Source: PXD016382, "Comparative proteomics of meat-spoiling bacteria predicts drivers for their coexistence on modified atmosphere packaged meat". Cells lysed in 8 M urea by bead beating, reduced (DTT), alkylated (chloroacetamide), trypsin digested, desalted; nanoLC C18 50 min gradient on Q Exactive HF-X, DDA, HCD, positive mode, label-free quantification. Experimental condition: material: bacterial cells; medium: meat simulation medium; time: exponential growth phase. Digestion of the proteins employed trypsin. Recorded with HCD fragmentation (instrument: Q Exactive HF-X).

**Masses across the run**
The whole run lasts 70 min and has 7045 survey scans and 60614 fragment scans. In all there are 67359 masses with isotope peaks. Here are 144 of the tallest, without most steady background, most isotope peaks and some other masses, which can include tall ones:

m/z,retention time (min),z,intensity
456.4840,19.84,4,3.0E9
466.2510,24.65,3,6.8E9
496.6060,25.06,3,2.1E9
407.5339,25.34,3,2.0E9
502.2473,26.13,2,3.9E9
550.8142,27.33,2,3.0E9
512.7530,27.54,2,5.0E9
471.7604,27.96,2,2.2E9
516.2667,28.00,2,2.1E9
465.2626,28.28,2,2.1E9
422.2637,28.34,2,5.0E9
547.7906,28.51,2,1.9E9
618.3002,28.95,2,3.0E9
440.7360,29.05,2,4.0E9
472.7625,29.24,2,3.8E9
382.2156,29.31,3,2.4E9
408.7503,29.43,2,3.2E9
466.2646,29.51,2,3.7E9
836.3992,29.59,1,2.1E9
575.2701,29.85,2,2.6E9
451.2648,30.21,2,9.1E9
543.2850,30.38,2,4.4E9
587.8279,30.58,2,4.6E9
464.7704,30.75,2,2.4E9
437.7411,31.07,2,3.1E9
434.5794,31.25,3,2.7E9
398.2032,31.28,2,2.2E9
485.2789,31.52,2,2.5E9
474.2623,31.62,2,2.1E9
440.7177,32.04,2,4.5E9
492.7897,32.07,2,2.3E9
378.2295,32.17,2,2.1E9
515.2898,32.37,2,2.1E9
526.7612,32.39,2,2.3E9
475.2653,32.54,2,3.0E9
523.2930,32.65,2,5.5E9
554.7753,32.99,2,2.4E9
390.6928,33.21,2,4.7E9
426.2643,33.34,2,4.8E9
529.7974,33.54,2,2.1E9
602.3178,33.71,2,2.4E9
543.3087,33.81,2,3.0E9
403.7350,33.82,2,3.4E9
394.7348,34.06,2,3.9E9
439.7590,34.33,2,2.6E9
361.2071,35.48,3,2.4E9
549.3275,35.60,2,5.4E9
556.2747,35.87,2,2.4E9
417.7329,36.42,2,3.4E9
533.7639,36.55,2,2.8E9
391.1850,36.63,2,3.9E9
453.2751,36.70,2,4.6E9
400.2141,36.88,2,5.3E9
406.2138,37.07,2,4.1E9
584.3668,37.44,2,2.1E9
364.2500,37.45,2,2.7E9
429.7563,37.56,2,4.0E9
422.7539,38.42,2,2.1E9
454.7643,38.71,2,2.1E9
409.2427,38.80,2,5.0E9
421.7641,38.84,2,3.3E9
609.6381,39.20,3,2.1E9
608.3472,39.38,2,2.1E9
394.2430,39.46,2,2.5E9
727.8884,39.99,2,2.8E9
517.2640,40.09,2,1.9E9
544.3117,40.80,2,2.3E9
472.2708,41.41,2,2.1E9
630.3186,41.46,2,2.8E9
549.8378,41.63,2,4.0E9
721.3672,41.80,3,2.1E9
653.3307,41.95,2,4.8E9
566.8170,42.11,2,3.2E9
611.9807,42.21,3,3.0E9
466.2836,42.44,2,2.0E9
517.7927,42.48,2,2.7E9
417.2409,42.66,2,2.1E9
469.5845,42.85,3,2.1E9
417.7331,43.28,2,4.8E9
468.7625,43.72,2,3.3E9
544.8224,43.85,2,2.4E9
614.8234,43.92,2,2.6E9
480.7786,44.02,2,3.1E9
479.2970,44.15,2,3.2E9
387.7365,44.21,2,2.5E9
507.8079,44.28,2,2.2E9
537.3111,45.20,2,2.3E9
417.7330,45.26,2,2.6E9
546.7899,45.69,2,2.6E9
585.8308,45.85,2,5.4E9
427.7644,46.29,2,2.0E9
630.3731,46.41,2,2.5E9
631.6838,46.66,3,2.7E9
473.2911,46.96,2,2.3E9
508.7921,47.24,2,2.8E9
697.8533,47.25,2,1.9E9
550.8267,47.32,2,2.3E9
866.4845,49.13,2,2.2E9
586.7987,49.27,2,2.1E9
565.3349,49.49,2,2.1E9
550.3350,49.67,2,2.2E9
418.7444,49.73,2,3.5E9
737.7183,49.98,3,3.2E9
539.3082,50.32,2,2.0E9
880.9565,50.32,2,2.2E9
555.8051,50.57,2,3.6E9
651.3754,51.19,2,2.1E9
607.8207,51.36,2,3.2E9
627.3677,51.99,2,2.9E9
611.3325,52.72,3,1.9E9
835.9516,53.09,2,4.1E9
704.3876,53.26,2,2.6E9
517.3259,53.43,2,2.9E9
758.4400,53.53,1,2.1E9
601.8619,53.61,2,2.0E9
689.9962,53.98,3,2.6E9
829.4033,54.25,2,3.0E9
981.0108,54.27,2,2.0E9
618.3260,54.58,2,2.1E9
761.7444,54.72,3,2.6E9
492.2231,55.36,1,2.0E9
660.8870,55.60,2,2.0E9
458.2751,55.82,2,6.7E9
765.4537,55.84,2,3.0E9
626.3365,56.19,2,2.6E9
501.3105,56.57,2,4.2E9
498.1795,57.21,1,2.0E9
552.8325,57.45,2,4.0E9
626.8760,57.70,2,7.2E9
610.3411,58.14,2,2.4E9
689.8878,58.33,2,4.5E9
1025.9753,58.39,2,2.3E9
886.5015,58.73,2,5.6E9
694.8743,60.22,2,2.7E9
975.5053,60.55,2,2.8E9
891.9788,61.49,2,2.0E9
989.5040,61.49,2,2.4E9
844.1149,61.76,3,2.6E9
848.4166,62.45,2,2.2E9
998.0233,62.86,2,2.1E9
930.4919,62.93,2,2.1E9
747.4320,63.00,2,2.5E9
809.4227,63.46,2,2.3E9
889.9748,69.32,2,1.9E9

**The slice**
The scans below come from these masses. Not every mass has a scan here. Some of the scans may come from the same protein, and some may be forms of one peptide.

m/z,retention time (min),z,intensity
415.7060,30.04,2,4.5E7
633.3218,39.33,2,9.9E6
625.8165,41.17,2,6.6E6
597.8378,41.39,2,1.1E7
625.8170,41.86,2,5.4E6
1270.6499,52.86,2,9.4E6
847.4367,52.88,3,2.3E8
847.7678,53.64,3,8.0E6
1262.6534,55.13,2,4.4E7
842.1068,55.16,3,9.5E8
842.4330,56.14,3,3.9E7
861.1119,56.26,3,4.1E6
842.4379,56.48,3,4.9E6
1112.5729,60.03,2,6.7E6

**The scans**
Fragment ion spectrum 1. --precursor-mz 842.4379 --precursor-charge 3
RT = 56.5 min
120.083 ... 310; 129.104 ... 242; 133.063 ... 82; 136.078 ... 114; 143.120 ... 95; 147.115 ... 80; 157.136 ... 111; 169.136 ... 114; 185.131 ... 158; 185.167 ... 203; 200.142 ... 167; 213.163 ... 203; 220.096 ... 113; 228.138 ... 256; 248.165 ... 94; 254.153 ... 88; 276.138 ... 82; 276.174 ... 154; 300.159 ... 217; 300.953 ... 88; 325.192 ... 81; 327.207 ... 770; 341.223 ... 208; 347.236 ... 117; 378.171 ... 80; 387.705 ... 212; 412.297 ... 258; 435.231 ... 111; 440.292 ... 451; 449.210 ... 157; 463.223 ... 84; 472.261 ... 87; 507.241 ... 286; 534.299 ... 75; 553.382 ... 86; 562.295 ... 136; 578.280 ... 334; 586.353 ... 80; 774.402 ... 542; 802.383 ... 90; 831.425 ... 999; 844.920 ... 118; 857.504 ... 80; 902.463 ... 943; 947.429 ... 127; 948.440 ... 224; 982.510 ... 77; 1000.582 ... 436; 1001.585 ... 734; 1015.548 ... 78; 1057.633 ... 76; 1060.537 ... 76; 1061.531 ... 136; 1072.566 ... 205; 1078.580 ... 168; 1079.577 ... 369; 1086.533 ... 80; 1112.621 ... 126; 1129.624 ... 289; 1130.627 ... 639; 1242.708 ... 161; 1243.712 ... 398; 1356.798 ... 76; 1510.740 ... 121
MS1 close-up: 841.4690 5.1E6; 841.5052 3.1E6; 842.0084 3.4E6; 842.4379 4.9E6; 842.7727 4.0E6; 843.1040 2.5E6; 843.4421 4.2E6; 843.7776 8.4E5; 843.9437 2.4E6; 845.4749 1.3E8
Leading candidate: IADYVFKPN[Deamidated]AEGFGIAGPVAGMSGR (confidence 80%); alternatively IADYVFKPNAEGFGIAGPVAGMSGR picked at isotope +1 (confidence 5%)
Annotated peaks under the best match:
120.083,immonium F
136.078,immonium Y
157.136,a2+
185.131,b2+
228.138,internal-VAG
254.153,internal-GPV
300.159,b3+
325.192,internal-AGPV
378.171,internal-DYV
387.705,y8++
435.231,a4+
449.210,internal-ADYV
463.223,b4+
507.241,y5+
534.299,a5+
562.295,b5+
578.280,y6+
774.402,y8+
831.425,y9+
844.920,y18++
902.463,y10+
982.510,y20++
1015.548,y11+
1072.566,y12+
1510.740,b14+

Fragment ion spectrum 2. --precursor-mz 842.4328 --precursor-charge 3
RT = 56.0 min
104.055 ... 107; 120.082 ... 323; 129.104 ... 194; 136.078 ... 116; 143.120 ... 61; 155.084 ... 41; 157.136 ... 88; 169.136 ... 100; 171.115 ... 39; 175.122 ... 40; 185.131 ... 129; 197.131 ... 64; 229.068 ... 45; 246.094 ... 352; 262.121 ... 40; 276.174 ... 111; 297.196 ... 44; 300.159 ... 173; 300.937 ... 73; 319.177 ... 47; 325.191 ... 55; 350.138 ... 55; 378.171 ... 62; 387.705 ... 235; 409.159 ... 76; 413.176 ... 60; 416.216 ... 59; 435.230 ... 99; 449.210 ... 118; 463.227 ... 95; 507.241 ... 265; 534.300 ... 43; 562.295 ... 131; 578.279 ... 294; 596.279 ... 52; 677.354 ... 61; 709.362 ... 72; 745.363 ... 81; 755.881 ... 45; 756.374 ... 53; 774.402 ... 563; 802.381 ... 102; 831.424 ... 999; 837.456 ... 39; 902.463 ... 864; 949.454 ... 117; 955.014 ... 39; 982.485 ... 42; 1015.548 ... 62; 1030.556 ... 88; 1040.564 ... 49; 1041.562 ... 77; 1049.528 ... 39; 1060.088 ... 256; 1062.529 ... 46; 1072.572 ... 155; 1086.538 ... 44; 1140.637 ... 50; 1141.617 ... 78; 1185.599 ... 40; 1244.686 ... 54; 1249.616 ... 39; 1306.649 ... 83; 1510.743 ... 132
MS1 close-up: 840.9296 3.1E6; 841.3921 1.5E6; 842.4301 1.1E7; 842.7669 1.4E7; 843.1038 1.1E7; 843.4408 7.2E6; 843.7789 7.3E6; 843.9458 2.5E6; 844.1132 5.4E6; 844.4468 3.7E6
Leading candidate: IADYVFKPN[Deamidated]AEGFGIAGPVAGMSGR (confidence 95%)
Annotated peaks:
104.055,immonium M
120.082,immonium F
136.078,immonium Y
143.120,internal-GI-CO
155.084,internal-GP
157.136,a2+
169.136,internal-PV-CO
171.115,internal-GI
175.122,y1+
185.131,b2+
197.131,internal-PV
262.121,internal-GFG
276.174,internal-FK
300.159,b3+
319.177,y3+
325.191,internal-AGPV
350.138,internal-ADY
378.171,internal-DYV
387.705,y8++
416.216,y9++
435.230,a4+
449.210,internal-ADYV
463.227,b4+
507.241,y5+
534.300,a5+
562.295,b5+
578.279,y6+
677.354,y7+
709.362,b6+
755.881,b14++
774.402,y8+
831.424,y9+
837.456,b7+
902.463,y10+
1015.548,y11+
1072.572,y12+
1249.616,b11+
1306.649,b12+
1510.743,b14+

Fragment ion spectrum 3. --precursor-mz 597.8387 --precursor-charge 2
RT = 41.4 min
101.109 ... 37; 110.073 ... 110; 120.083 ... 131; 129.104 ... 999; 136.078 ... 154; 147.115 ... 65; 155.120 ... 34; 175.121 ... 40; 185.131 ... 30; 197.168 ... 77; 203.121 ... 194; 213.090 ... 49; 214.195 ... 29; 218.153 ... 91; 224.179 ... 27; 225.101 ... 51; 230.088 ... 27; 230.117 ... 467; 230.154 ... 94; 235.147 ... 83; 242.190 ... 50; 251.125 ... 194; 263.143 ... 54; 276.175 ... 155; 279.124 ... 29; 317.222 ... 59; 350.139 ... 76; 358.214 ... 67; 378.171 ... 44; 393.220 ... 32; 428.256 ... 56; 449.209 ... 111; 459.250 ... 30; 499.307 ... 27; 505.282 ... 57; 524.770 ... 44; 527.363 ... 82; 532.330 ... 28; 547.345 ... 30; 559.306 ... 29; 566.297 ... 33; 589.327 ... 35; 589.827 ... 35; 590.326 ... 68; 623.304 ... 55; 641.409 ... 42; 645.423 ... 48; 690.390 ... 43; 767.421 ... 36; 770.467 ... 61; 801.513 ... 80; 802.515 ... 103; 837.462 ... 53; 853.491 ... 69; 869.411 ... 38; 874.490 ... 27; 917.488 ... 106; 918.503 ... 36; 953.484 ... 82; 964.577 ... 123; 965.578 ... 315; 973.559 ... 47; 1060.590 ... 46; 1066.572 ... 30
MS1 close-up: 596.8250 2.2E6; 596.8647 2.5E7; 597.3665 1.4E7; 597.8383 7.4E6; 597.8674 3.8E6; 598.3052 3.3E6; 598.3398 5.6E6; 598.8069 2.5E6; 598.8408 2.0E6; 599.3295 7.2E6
Leading candidate: KIADYVFKPN (confidence 99%)
Annotated peaks:
101.109,a1+
120.083,immonium F
136.078,immonium Y
213.090,y2-NH3+
214.195,a2+
224.179,b2-H2O+
230.117,y2+
242.190,b2+
350.139,internal-ADY
358.214,y3+
378.171,internal-DYV
428.256,b4+
449.209,internal-ADYV
505.282,y4+
589.327,prec-NH3++
589.827,prec-NH3++ 13C
690.390,b6+
767.421,y6+
837.462,b7+
953.484,y8+
1066.572,y9+

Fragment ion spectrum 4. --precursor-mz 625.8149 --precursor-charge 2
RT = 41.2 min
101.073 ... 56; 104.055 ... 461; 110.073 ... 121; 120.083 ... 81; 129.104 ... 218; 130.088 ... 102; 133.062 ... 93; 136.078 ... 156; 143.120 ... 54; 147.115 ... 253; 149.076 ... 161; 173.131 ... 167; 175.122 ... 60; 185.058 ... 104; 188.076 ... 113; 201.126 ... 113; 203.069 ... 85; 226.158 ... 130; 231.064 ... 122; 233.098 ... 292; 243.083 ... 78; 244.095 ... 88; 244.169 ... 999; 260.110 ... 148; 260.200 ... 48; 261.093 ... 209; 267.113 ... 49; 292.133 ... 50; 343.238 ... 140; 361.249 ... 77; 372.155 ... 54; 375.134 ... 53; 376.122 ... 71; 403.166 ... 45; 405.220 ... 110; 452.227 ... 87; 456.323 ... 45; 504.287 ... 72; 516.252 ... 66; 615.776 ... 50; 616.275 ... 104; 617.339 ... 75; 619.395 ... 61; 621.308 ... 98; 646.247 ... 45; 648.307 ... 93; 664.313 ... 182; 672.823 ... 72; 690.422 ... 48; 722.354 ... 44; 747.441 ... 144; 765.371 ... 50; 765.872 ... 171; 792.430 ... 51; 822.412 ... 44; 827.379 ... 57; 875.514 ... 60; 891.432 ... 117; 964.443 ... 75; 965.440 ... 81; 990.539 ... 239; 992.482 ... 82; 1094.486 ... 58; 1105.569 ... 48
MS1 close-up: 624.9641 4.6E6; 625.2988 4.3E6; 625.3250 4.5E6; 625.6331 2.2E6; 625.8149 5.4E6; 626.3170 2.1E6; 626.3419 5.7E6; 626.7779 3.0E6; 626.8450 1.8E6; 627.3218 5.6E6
Leading candidate: MQ[Deamidated]DQGAYLVPK (confidence 90%); alternatively MQDQGAYLVPK picked at isotope +1 (confidence 5%)
Annotated peaks under the best match:
101.073,immonium Q
104.055,immonium M
129.104,y1-H2O+
130.088,y1-NH3+
136.078,immonium Y
147.115,y1+
226.158,y2-H2O+
233.098,a2+
243.083,b2-H2O+
244.095,internal-DQ
244.169,y2+
261.093,b2+
292.133,internal-GAY
343.238,y3+
372.155,internal-DQGA
376.122,b3+
405.220,internal-GAYL
456.323,y4+
619.395,y5+
690.422,y6+
875.514,y8+
990.539,y9+

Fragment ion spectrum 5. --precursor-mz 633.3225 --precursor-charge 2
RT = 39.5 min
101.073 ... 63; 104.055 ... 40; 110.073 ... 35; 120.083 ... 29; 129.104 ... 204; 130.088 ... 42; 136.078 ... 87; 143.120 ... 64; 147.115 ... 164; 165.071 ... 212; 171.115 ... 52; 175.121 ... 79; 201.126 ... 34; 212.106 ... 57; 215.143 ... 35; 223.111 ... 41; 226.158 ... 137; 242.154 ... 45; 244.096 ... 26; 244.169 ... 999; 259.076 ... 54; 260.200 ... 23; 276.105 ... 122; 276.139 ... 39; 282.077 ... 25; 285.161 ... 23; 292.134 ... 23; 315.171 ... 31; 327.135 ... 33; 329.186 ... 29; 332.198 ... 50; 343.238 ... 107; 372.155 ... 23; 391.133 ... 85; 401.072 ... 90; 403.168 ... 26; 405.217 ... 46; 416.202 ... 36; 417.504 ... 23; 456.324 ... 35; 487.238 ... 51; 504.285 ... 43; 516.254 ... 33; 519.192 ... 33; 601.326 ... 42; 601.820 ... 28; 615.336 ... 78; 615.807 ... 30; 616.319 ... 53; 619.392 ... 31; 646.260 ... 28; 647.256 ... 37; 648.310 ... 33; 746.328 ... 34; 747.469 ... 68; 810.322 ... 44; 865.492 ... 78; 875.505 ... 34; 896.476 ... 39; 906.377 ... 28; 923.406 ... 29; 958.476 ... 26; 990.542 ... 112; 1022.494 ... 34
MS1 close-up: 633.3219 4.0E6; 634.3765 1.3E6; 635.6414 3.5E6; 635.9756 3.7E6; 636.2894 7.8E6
Compared with scan 4, the neutral mass is about 15.02 Da heavier. Shared peaks include scan 4's y1+, y2+, y3+, y4+, y5+, y8+ and y9+. Shifted by that mass: that scan's b2+ to 276.105, b3+ to 391.133.
Leading candidate: M[Oxidation]QDQGAYLVPK (confidence 99%)
Annotated peaks:
101.073,immonium Q
104.055,immonium M
129.104,y1-H2O+
130.088,y1-NH3+
136.078,immonium Y
147.115,y1+
212.106,b2-CH4SO+
226.158,y2-H2O+
244.096,internal-QD
244.169,y2+
259.076,b2-NH3+
276.105,b2+
292.134,internal-GAY
327.135,b3-CH4SO+
343.238,y3+
372.155,internal-QDQ
391.133,b3+
405.217,internal-GAYL
456.324,y4+
519.192,b4+
601.326,prec-CH4SO++
619.392,y5+
647.256,b6+
810.322,b7+
875.505,y8+
906.377,b8-NH3+
923.406,b8+
958.476,b9-CH4SO+
990.542,y9+

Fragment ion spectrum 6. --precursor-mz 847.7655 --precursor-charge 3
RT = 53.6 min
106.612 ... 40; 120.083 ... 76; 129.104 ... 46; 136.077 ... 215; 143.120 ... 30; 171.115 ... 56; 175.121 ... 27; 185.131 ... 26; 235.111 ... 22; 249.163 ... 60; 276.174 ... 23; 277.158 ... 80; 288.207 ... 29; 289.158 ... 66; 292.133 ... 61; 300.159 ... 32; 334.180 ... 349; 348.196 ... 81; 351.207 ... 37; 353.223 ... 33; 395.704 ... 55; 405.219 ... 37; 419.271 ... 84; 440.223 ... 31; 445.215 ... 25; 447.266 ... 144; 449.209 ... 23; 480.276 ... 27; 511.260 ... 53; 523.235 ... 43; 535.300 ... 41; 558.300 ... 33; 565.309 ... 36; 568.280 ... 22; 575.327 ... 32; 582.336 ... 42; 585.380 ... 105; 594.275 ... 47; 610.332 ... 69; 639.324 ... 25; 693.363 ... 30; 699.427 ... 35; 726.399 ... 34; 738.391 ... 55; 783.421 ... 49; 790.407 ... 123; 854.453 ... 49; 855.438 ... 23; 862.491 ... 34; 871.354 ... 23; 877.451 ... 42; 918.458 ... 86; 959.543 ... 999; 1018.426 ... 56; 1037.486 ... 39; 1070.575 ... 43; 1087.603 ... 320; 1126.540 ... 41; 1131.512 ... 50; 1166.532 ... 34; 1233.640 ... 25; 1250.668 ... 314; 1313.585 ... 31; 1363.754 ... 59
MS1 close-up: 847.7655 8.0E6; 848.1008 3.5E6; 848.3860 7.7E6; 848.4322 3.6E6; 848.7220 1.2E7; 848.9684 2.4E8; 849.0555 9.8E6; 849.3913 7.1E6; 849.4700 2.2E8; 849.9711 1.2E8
Relative to scan 2, the neutral mass is about 16.00 Da heavier. Recurring here: that scan's b2+, b3+ and y1+. Moved by the same mass, divided by the ion's charge: scan 2's y5+ to 523.235, y6+ to 594.275, y8++ to 395.704, y10+ to 918.458.
Leading candidate: IADYVFKPN[Deamidated]AEGFGIAGPVAGM[Oxidation]SGR (confidence 60%); alternatively IADYVFKPNAEGFGIAGPVAGM[Oxidation]SGR picked at isotope +1 (confidence 20%)
Annotated peaks under the best match:
120.083,immonium F
136.077,immonium Y
175.121,y1+
185.131,b2+
300.159,b3+
395.704,y8++
445.215,b4-H2O+
523.235,y5+
594.275,y6+
726.399,y8-CH4SO+
783.421,y9-CH4SO+
854.453,y10-CH4SO+
918.458,y10+

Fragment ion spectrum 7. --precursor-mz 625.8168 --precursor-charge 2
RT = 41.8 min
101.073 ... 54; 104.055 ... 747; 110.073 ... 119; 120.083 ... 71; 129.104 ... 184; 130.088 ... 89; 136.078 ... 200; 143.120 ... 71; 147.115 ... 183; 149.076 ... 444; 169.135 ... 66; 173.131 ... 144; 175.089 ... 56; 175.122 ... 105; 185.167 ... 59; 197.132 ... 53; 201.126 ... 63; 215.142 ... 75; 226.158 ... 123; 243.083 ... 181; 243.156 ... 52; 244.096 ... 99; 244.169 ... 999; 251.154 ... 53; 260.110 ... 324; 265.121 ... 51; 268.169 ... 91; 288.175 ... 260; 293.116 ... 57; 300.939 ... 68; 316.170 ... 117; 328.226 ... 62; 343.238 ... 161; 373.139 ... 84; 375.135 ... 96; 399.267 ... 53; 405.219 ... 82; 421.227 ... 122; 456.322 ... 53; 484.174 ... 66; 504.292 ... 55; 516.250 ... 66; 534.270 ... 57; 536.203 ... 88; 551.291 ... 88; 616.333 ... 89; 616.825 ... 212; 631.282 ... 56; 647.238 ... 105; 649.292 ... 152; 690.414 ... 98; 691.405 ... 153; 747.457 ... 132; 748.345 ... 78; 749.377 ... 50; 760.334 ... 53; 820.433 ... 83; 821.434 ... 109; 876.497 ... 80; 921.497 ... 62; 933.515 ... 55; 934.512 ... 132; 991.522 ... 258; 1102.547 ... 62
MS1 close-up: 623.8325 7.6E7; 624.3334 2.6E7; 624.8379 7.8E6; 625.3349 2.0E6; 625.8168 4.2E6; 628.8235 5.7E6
Same precursor as scan 4. A modification may sit on another residue here, which would move the fragments between the two sites. Shared peaks include scan 4's y1+, y2+, y3+ and y4+.
Leading candidate: MQDQ[Deamidated]GAYLVPK (confidence 98%)
Annotated peaks:
101.073,immonium Q
104.055,immonium M
129.104,y1-H2O+
130.088,y1-NH3+
136.078,immonium Y
147.115,y1+
169.135,internal-VP-CO
197.132,internal-VP
226.158,y2-H2O+
243.083,b2-NH3+
244.096,internal-QD
244.169,y2+
260.110,b2+
343.238,y3+
373.139,internal-QDQ[Deamidated]
375.135,b3+
405.219,internal-GAYL
456.322,y4+
551.291,y10-H2O++
747.457,y7+
876.497,y8+
991.522,y9+
1102.547,y10-NH3+

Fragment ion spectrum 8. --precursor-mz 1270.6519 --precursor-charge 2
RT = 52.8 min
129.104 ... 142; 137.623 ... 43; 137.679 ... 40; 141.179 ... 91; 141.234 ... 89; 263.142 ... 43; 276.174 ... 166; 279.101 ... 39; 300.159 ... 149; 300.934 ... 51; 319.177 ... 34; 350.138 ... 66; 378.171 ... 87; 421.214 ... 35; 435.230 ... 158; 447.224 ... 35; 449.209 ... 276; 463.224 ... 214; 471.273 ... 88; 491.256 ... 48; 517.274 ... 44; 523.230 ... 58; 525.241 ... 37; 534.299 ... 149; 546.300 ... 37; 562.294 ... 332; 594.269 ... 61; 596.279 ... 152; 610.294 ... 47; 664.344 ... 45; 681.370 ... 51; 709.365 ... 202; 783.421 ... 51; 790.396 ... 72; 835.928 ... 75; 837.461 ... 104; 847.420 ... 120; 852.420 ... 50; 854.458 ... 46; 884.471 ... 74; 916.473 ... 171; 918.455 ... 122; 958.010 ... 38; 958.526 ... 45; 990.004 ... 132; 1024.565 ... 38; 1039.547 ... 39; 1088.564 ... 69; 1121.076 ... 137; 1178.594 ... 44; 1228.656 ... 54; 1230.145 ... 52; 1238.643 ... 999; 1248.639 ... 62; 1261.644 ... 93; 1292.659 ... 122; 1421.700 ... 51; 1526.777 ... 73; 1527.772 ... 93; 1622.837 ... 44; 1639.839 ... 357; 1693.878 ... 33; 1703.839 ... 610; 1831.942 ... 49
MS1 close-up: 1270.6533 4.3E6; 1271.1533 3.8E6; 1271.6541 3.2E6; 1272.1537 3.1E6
Relative to scan 2, this peptide measures about 15.01 Da heavier. Recurring here: that scan's b3+, b4+, b5+, b6+, b7+ and y3+.
Leading candidate: IADYVFKPNAEGFGIAGPVAGM[Oxidation]SGR (confidence 99%)
Annotated peaks:
263.142,internal-YV
276.174,internal-FK
279.101,internal-DY
300.159,b3+
319.177,y3+
350.138,internal-ADY
378.171,internal-DYV
435.230,a4+
449.209,internal-ADYV
463.224,b4+
523.230,y5+
525.241,internal-DYVF
534.299,a5+
562.294,b5+
594.269,y6+
681.370,a6+
709.365,b6+
783.421,y9-CH4SO+
790.396,y8+
837.461,b7+
847.420,y9+
852.420,y18++
854.458,y10-CH4SO+
884.471,y19-CH4SO++
916.473,y19++
918.455,y10+
958.010,y20-CH4SO++
990.004,y20++
1024.565,y12-CH4SO+
1039.547,y21++
1088.564,y12+
1121.076,y22++
1178.594,y23++
1228.656,y14-CH4SO+
1238.643,prec-CH4SO++
1248.639,b11+
1261.644,prec-H2O++
1292.659,y14+
1421.700,y15+
1622.837,b15+
1639.839,y18-CH4SO+
1693.878,b16+
1703.839,y18+
1831.942,y19+

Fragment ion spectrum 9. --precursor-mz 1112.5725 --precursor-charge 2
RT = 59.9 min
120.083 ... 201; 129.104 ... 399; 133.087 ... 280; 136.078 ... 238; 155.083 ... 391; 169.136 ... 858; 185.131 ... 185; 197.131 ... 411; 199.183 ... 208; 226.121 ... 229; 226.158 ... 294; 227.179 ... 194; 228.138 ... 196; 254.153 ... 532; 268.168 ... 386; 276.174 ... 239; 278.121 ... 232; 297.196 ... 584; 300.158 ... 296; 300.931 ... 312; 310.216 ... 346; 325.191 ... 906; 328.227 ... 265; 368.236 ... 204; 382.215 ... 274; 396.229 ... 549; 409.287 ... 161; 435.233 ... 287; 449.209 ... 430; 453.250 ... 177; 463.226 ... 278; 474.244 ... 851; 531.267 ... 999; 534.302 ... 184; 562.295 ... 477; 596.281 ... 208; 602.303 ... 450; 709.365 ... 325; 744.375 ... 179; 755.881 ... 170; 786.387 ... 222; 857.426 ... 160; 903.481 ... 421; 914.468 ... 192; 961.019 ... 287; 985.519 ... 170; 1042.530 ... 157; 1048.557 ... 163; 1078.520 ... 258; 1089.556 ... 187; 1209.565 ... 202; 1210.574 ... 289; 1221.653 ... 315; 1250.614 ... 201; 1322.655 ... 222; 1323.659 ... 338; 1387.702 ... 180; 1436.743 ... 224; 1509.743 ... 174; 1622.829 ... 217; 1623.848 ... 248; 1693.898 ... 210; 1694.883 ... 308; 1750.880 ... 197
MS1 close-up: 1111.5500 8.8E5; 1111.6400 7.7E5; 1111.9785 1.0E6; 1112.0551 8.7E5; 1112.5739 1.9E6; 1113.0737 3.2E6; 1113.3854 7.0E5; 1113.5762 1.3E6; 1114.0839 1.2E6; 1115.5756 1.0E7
Compared with scan 2, this peptide measures about 301.15 Da lighter. The peaks in common include scan 2's b2+, b3+, b4+, b5+ and b6+.
Leading candidate: IADYVFKPNAEGFGIAGPVAGM (confidence 99%)
Annotated peaks:
120.083,immonium F
136.078,immonium Y
185.131,b2+
226.121,internal-AGP
228.138,internal-VAG
254.153,internal-GPV
268.168,internal-PVA
278.121,y3+
300.158,b3+
325.191,internal-AGPV
449.209,internal-ADYV
463.226,b4+
474.244,y5+
531.267,y6+
534.302,a5+
562.295,b5+
602.303,y7+
709.365,b6+
1048.557,b9+
1387.702,y15+
1509.743,b14+
1622.829,b15+
1693.898,b16+
1750.880,b17+

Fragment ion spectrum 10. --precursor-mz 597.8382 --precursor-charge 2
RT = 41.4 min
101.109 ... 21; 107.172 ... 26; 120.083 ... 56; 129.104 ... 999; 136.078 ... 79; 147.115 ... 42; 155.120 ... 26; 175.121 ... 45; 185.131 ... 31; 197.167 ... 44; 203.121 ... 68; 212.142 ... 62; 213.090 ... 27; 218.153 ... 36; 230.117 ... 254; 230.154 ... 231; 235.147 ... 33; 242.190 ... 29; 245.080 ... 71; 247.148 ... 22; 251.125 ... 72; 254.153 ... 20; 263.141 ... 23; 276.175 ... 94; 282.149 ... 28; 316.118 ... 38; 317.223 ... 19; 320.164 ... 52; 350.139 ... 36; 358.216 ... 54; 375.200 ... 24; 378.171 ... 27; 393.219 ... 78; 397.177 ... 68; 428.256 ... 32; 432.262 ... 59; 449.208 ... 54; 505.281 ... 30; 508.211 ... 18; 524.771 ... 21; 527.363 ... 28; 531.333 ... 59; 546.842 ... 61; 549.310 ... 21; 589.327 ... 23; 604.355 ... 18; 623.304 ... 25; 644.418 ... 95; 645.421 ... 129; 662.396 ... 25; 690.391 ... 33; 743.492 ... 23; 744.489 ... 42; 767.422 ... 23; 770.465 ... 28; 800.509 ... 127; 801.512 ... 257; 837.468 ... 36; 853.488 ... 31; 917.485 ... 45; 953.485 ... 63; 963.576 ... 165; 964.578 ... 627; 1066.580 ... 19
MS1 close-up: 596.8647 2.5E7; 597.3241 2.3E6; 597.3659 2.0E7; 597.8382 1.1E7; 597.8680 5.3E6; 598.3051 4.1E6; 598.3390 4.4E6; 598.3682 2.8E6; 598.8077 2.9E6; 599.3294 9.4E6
Same precursor as scan 3 and at about the same time. Shared peaks include scan 3's b6+, b7+, y2+, y3+, y4+, y6+, y8+ and y9+.
Leading candidate: KIADYVFKPN (confidence 85%)
Annotated peaks:
101.109,a1+
120.083,immonium F
136.078,immonium Y
213.090,y2-NH3+
230.117,y2+
242.190,b2+
358.216,y3+
428.256,b4+
505.281,y4+
589.327,prec-NH3++
604.355,y5+
662.396,a6+
690.391,b6+
767.422,y6+
837.468,b7+
953.485,y8+
1066.580,y9+

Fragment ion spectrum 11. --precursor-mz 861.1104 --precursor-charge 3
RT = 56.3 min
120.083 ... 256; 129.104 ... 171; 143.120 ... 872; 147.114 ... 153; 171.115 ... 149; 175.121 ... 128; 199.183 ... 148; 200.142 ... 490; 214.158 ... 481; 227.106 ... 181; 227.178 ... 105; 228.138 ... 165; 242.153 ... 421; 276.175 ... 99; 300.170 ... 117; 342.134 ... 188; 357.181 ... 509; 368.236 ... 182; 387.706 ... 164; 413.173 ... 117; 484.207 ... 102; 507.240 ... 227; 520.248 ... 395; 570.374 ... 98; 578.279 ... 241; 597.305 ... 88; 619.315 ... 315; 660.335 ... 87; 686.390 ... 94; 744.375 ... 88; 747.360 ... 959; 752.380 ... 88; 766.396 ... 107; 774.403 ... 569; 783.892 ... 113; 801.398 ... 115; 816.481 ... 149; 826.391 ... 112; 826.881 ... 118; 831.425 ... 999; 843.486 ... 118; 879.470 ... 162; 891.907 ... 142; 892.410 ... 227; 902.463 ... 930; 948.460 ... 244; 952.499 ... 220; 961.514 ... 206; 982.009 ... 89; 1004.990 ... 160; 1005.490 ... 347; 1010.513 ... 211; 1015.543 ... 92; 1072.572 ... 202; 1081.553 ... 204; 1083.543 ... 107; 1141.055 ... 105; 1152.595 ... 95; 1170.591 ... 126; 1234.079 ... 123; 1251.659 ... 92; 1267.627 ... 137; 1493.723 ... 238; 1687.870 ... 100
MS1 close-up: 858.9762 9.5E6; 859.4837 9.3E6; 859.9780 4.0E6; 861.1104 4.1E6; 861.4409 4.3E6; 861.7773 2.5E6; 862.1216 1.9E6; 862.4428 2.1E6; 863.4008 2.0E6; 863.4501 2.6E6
Against scan 2, this peptide measures about 56.03 Da heavier. The peaks in common include that scan's y5+, y6+, y8+, y8++, y9+, y10+, y11+ and y12+. Moved by the same mass, divided by the ion's charge: scan 2's b14++ to 783.892.
Leading candidate: [Carbamidomethyl]-IADYVFKPNAEGFGIAGPVAGMSGR (confidence 90%)
Annotated peaks:
120.083,immonium F
143.120,a1+
171.115,b1+
175.121,y1+
214.158,a2+
228.138,internal-VAG
242.153,b2+
276.175,internal-FK
357.181,b3+
387.706,y8++
507.240,y5+
520.248,b4+
578.279,y6+
619.315,b5+
774.403,y8+
783.892,b14++
831.425,y9+
902.463,y10+
982.009,y20++
1015.543,y11+
1072.572,y12+
1170.591,y23++

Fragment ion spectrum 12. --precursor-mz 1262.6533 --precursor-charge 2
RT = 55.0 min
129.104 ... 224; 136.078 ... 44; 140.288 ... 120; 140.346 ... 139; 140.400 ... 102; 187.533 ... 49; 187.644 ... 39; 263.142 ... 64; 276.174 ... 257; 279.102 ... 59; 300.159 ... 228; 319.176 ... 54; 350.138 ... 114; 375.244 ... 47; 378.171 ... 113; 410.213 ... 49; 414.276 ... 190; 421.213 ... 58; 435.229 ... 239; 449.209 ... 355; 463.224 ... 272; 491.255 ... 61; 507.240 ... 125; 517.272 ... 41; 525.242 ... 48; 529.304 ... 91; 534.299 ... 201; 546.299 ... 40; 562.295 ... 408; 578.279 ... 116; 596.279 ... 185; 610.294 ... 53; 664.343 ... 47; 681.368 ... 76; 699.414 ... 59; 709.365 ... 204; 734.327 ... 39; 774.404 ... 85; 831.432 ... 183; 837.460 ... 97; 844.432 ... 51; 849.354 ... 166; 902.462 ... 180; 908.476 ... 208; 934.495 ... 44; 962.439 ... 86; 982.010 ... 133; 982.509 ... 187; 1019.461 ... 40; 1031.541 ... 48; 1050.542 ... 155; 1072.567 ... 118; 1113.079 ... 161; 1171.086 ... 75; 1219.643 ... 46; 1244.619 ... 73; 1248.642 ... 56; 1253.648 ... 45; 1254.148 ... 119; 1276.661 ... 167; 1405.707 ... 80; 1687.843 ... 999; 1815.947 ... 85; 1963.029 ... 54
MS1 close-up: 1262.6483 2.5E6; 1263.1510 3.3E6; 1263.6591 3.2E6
Against scan 2, this peptide measures about 0.98 Da lighter. The peaks in common include that scan's b7+, y3+, y5+, y6+, y8+, y9+, y10+ and y12+. Moved by the same mass: that scan's b11+ to 1248.642.
Leading candidate: IADYVFKPNAEGFGIAGPVAGMSGR (confidence 99%)
Annotated peaks:
136.078,immonium Y
263.142,internal-YV
276.174,internal-FK
279.102,internal-DY
300.159,b3+
319.176,y3+
350.138,internal-ADY
375.244,internal-VFK
378.171,internal-DYV
410.213,internal-YVF
435.229,a4+
449.209,internal-ADYV
463.224,b4+
507.240,y5+
525.242,internal-DYVF
534.299,a5+
562.295,b5+
578.279,y6+
681.368,a6+
709.365,b6+
774.404,y8+
831.432,y9+
837.460,b7+
844.432,y18++
902.462,y10+
908.476,y19++
982.010,y20++
982.509,y20++ 13C
1031.541,y21++
1072.567,y12+
1113.079,y22++
1219.643,y13+
1248.642,b11+
1253.648,prec-H2O++
1254.148,prec-NH3++
1276.661,y14+
1405.707,y15+
1687.843,y18+
1815.947,y19+
1963.029,y20+

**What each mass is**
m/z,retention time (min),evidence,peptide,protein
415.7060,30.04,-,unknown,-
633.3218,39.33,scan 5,M[Oxidation]QDQGAYLVPK,adhE
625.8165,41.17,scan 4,MQ[Deamidated]DQGAYLVPK,adhE
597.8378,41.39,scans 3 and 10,KIADYVFKPN,adhE
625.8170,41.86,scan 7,MQDQ[Deamidated]GAYLVPK,adhE
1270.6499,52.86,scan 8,IADYVFKPNAEGFGIAGPVAGM[Oxidation]SGR,adhE
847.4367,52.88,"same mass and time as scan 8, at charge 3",IADYVFKPNAEGFGIAGPVAGM[Oxidation]SGR,adhE
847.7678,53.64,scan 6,IADYVFKPN[Deamidated]AEGFGIAGPVAGM[Oxidation]SGR (uncertain),"adhE, if the peptide is right"
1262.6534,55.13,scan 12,IADYVFKPNAEGFGIAGPVAGMSGR,adhE
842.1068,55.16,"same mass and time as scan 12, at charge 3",IADYVFKPNAEGFGIAGPVAGMSGR,adhE
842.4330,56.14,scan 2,IADYVFKPN[Deamidated]AEGFGIAGPVAGMSGR,adhE
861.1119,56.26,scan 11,[Carbamidomethyl]-IADYVFKPNAEGFGIAGPVAGMSGR,adhE
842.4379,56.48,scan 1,IADYVFKPN[Deamidated]AEGFGIAGPVAGMSGR (uncertain),adhE
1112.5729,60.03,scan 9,IADYVFKPNAEGFGIAGPVAGM,adhE

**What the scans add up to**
- Scans 1, 2, 3, 4, 5, 7, 8, 9, 10, 11 and 12: 4 peptides of Aldehyde-alcohol dehydrogenase (adhE, A0A9Q3SXY5). These scans cover residues 287-297 and 302-327 of its 900 residues. Scan 6 may belong here too.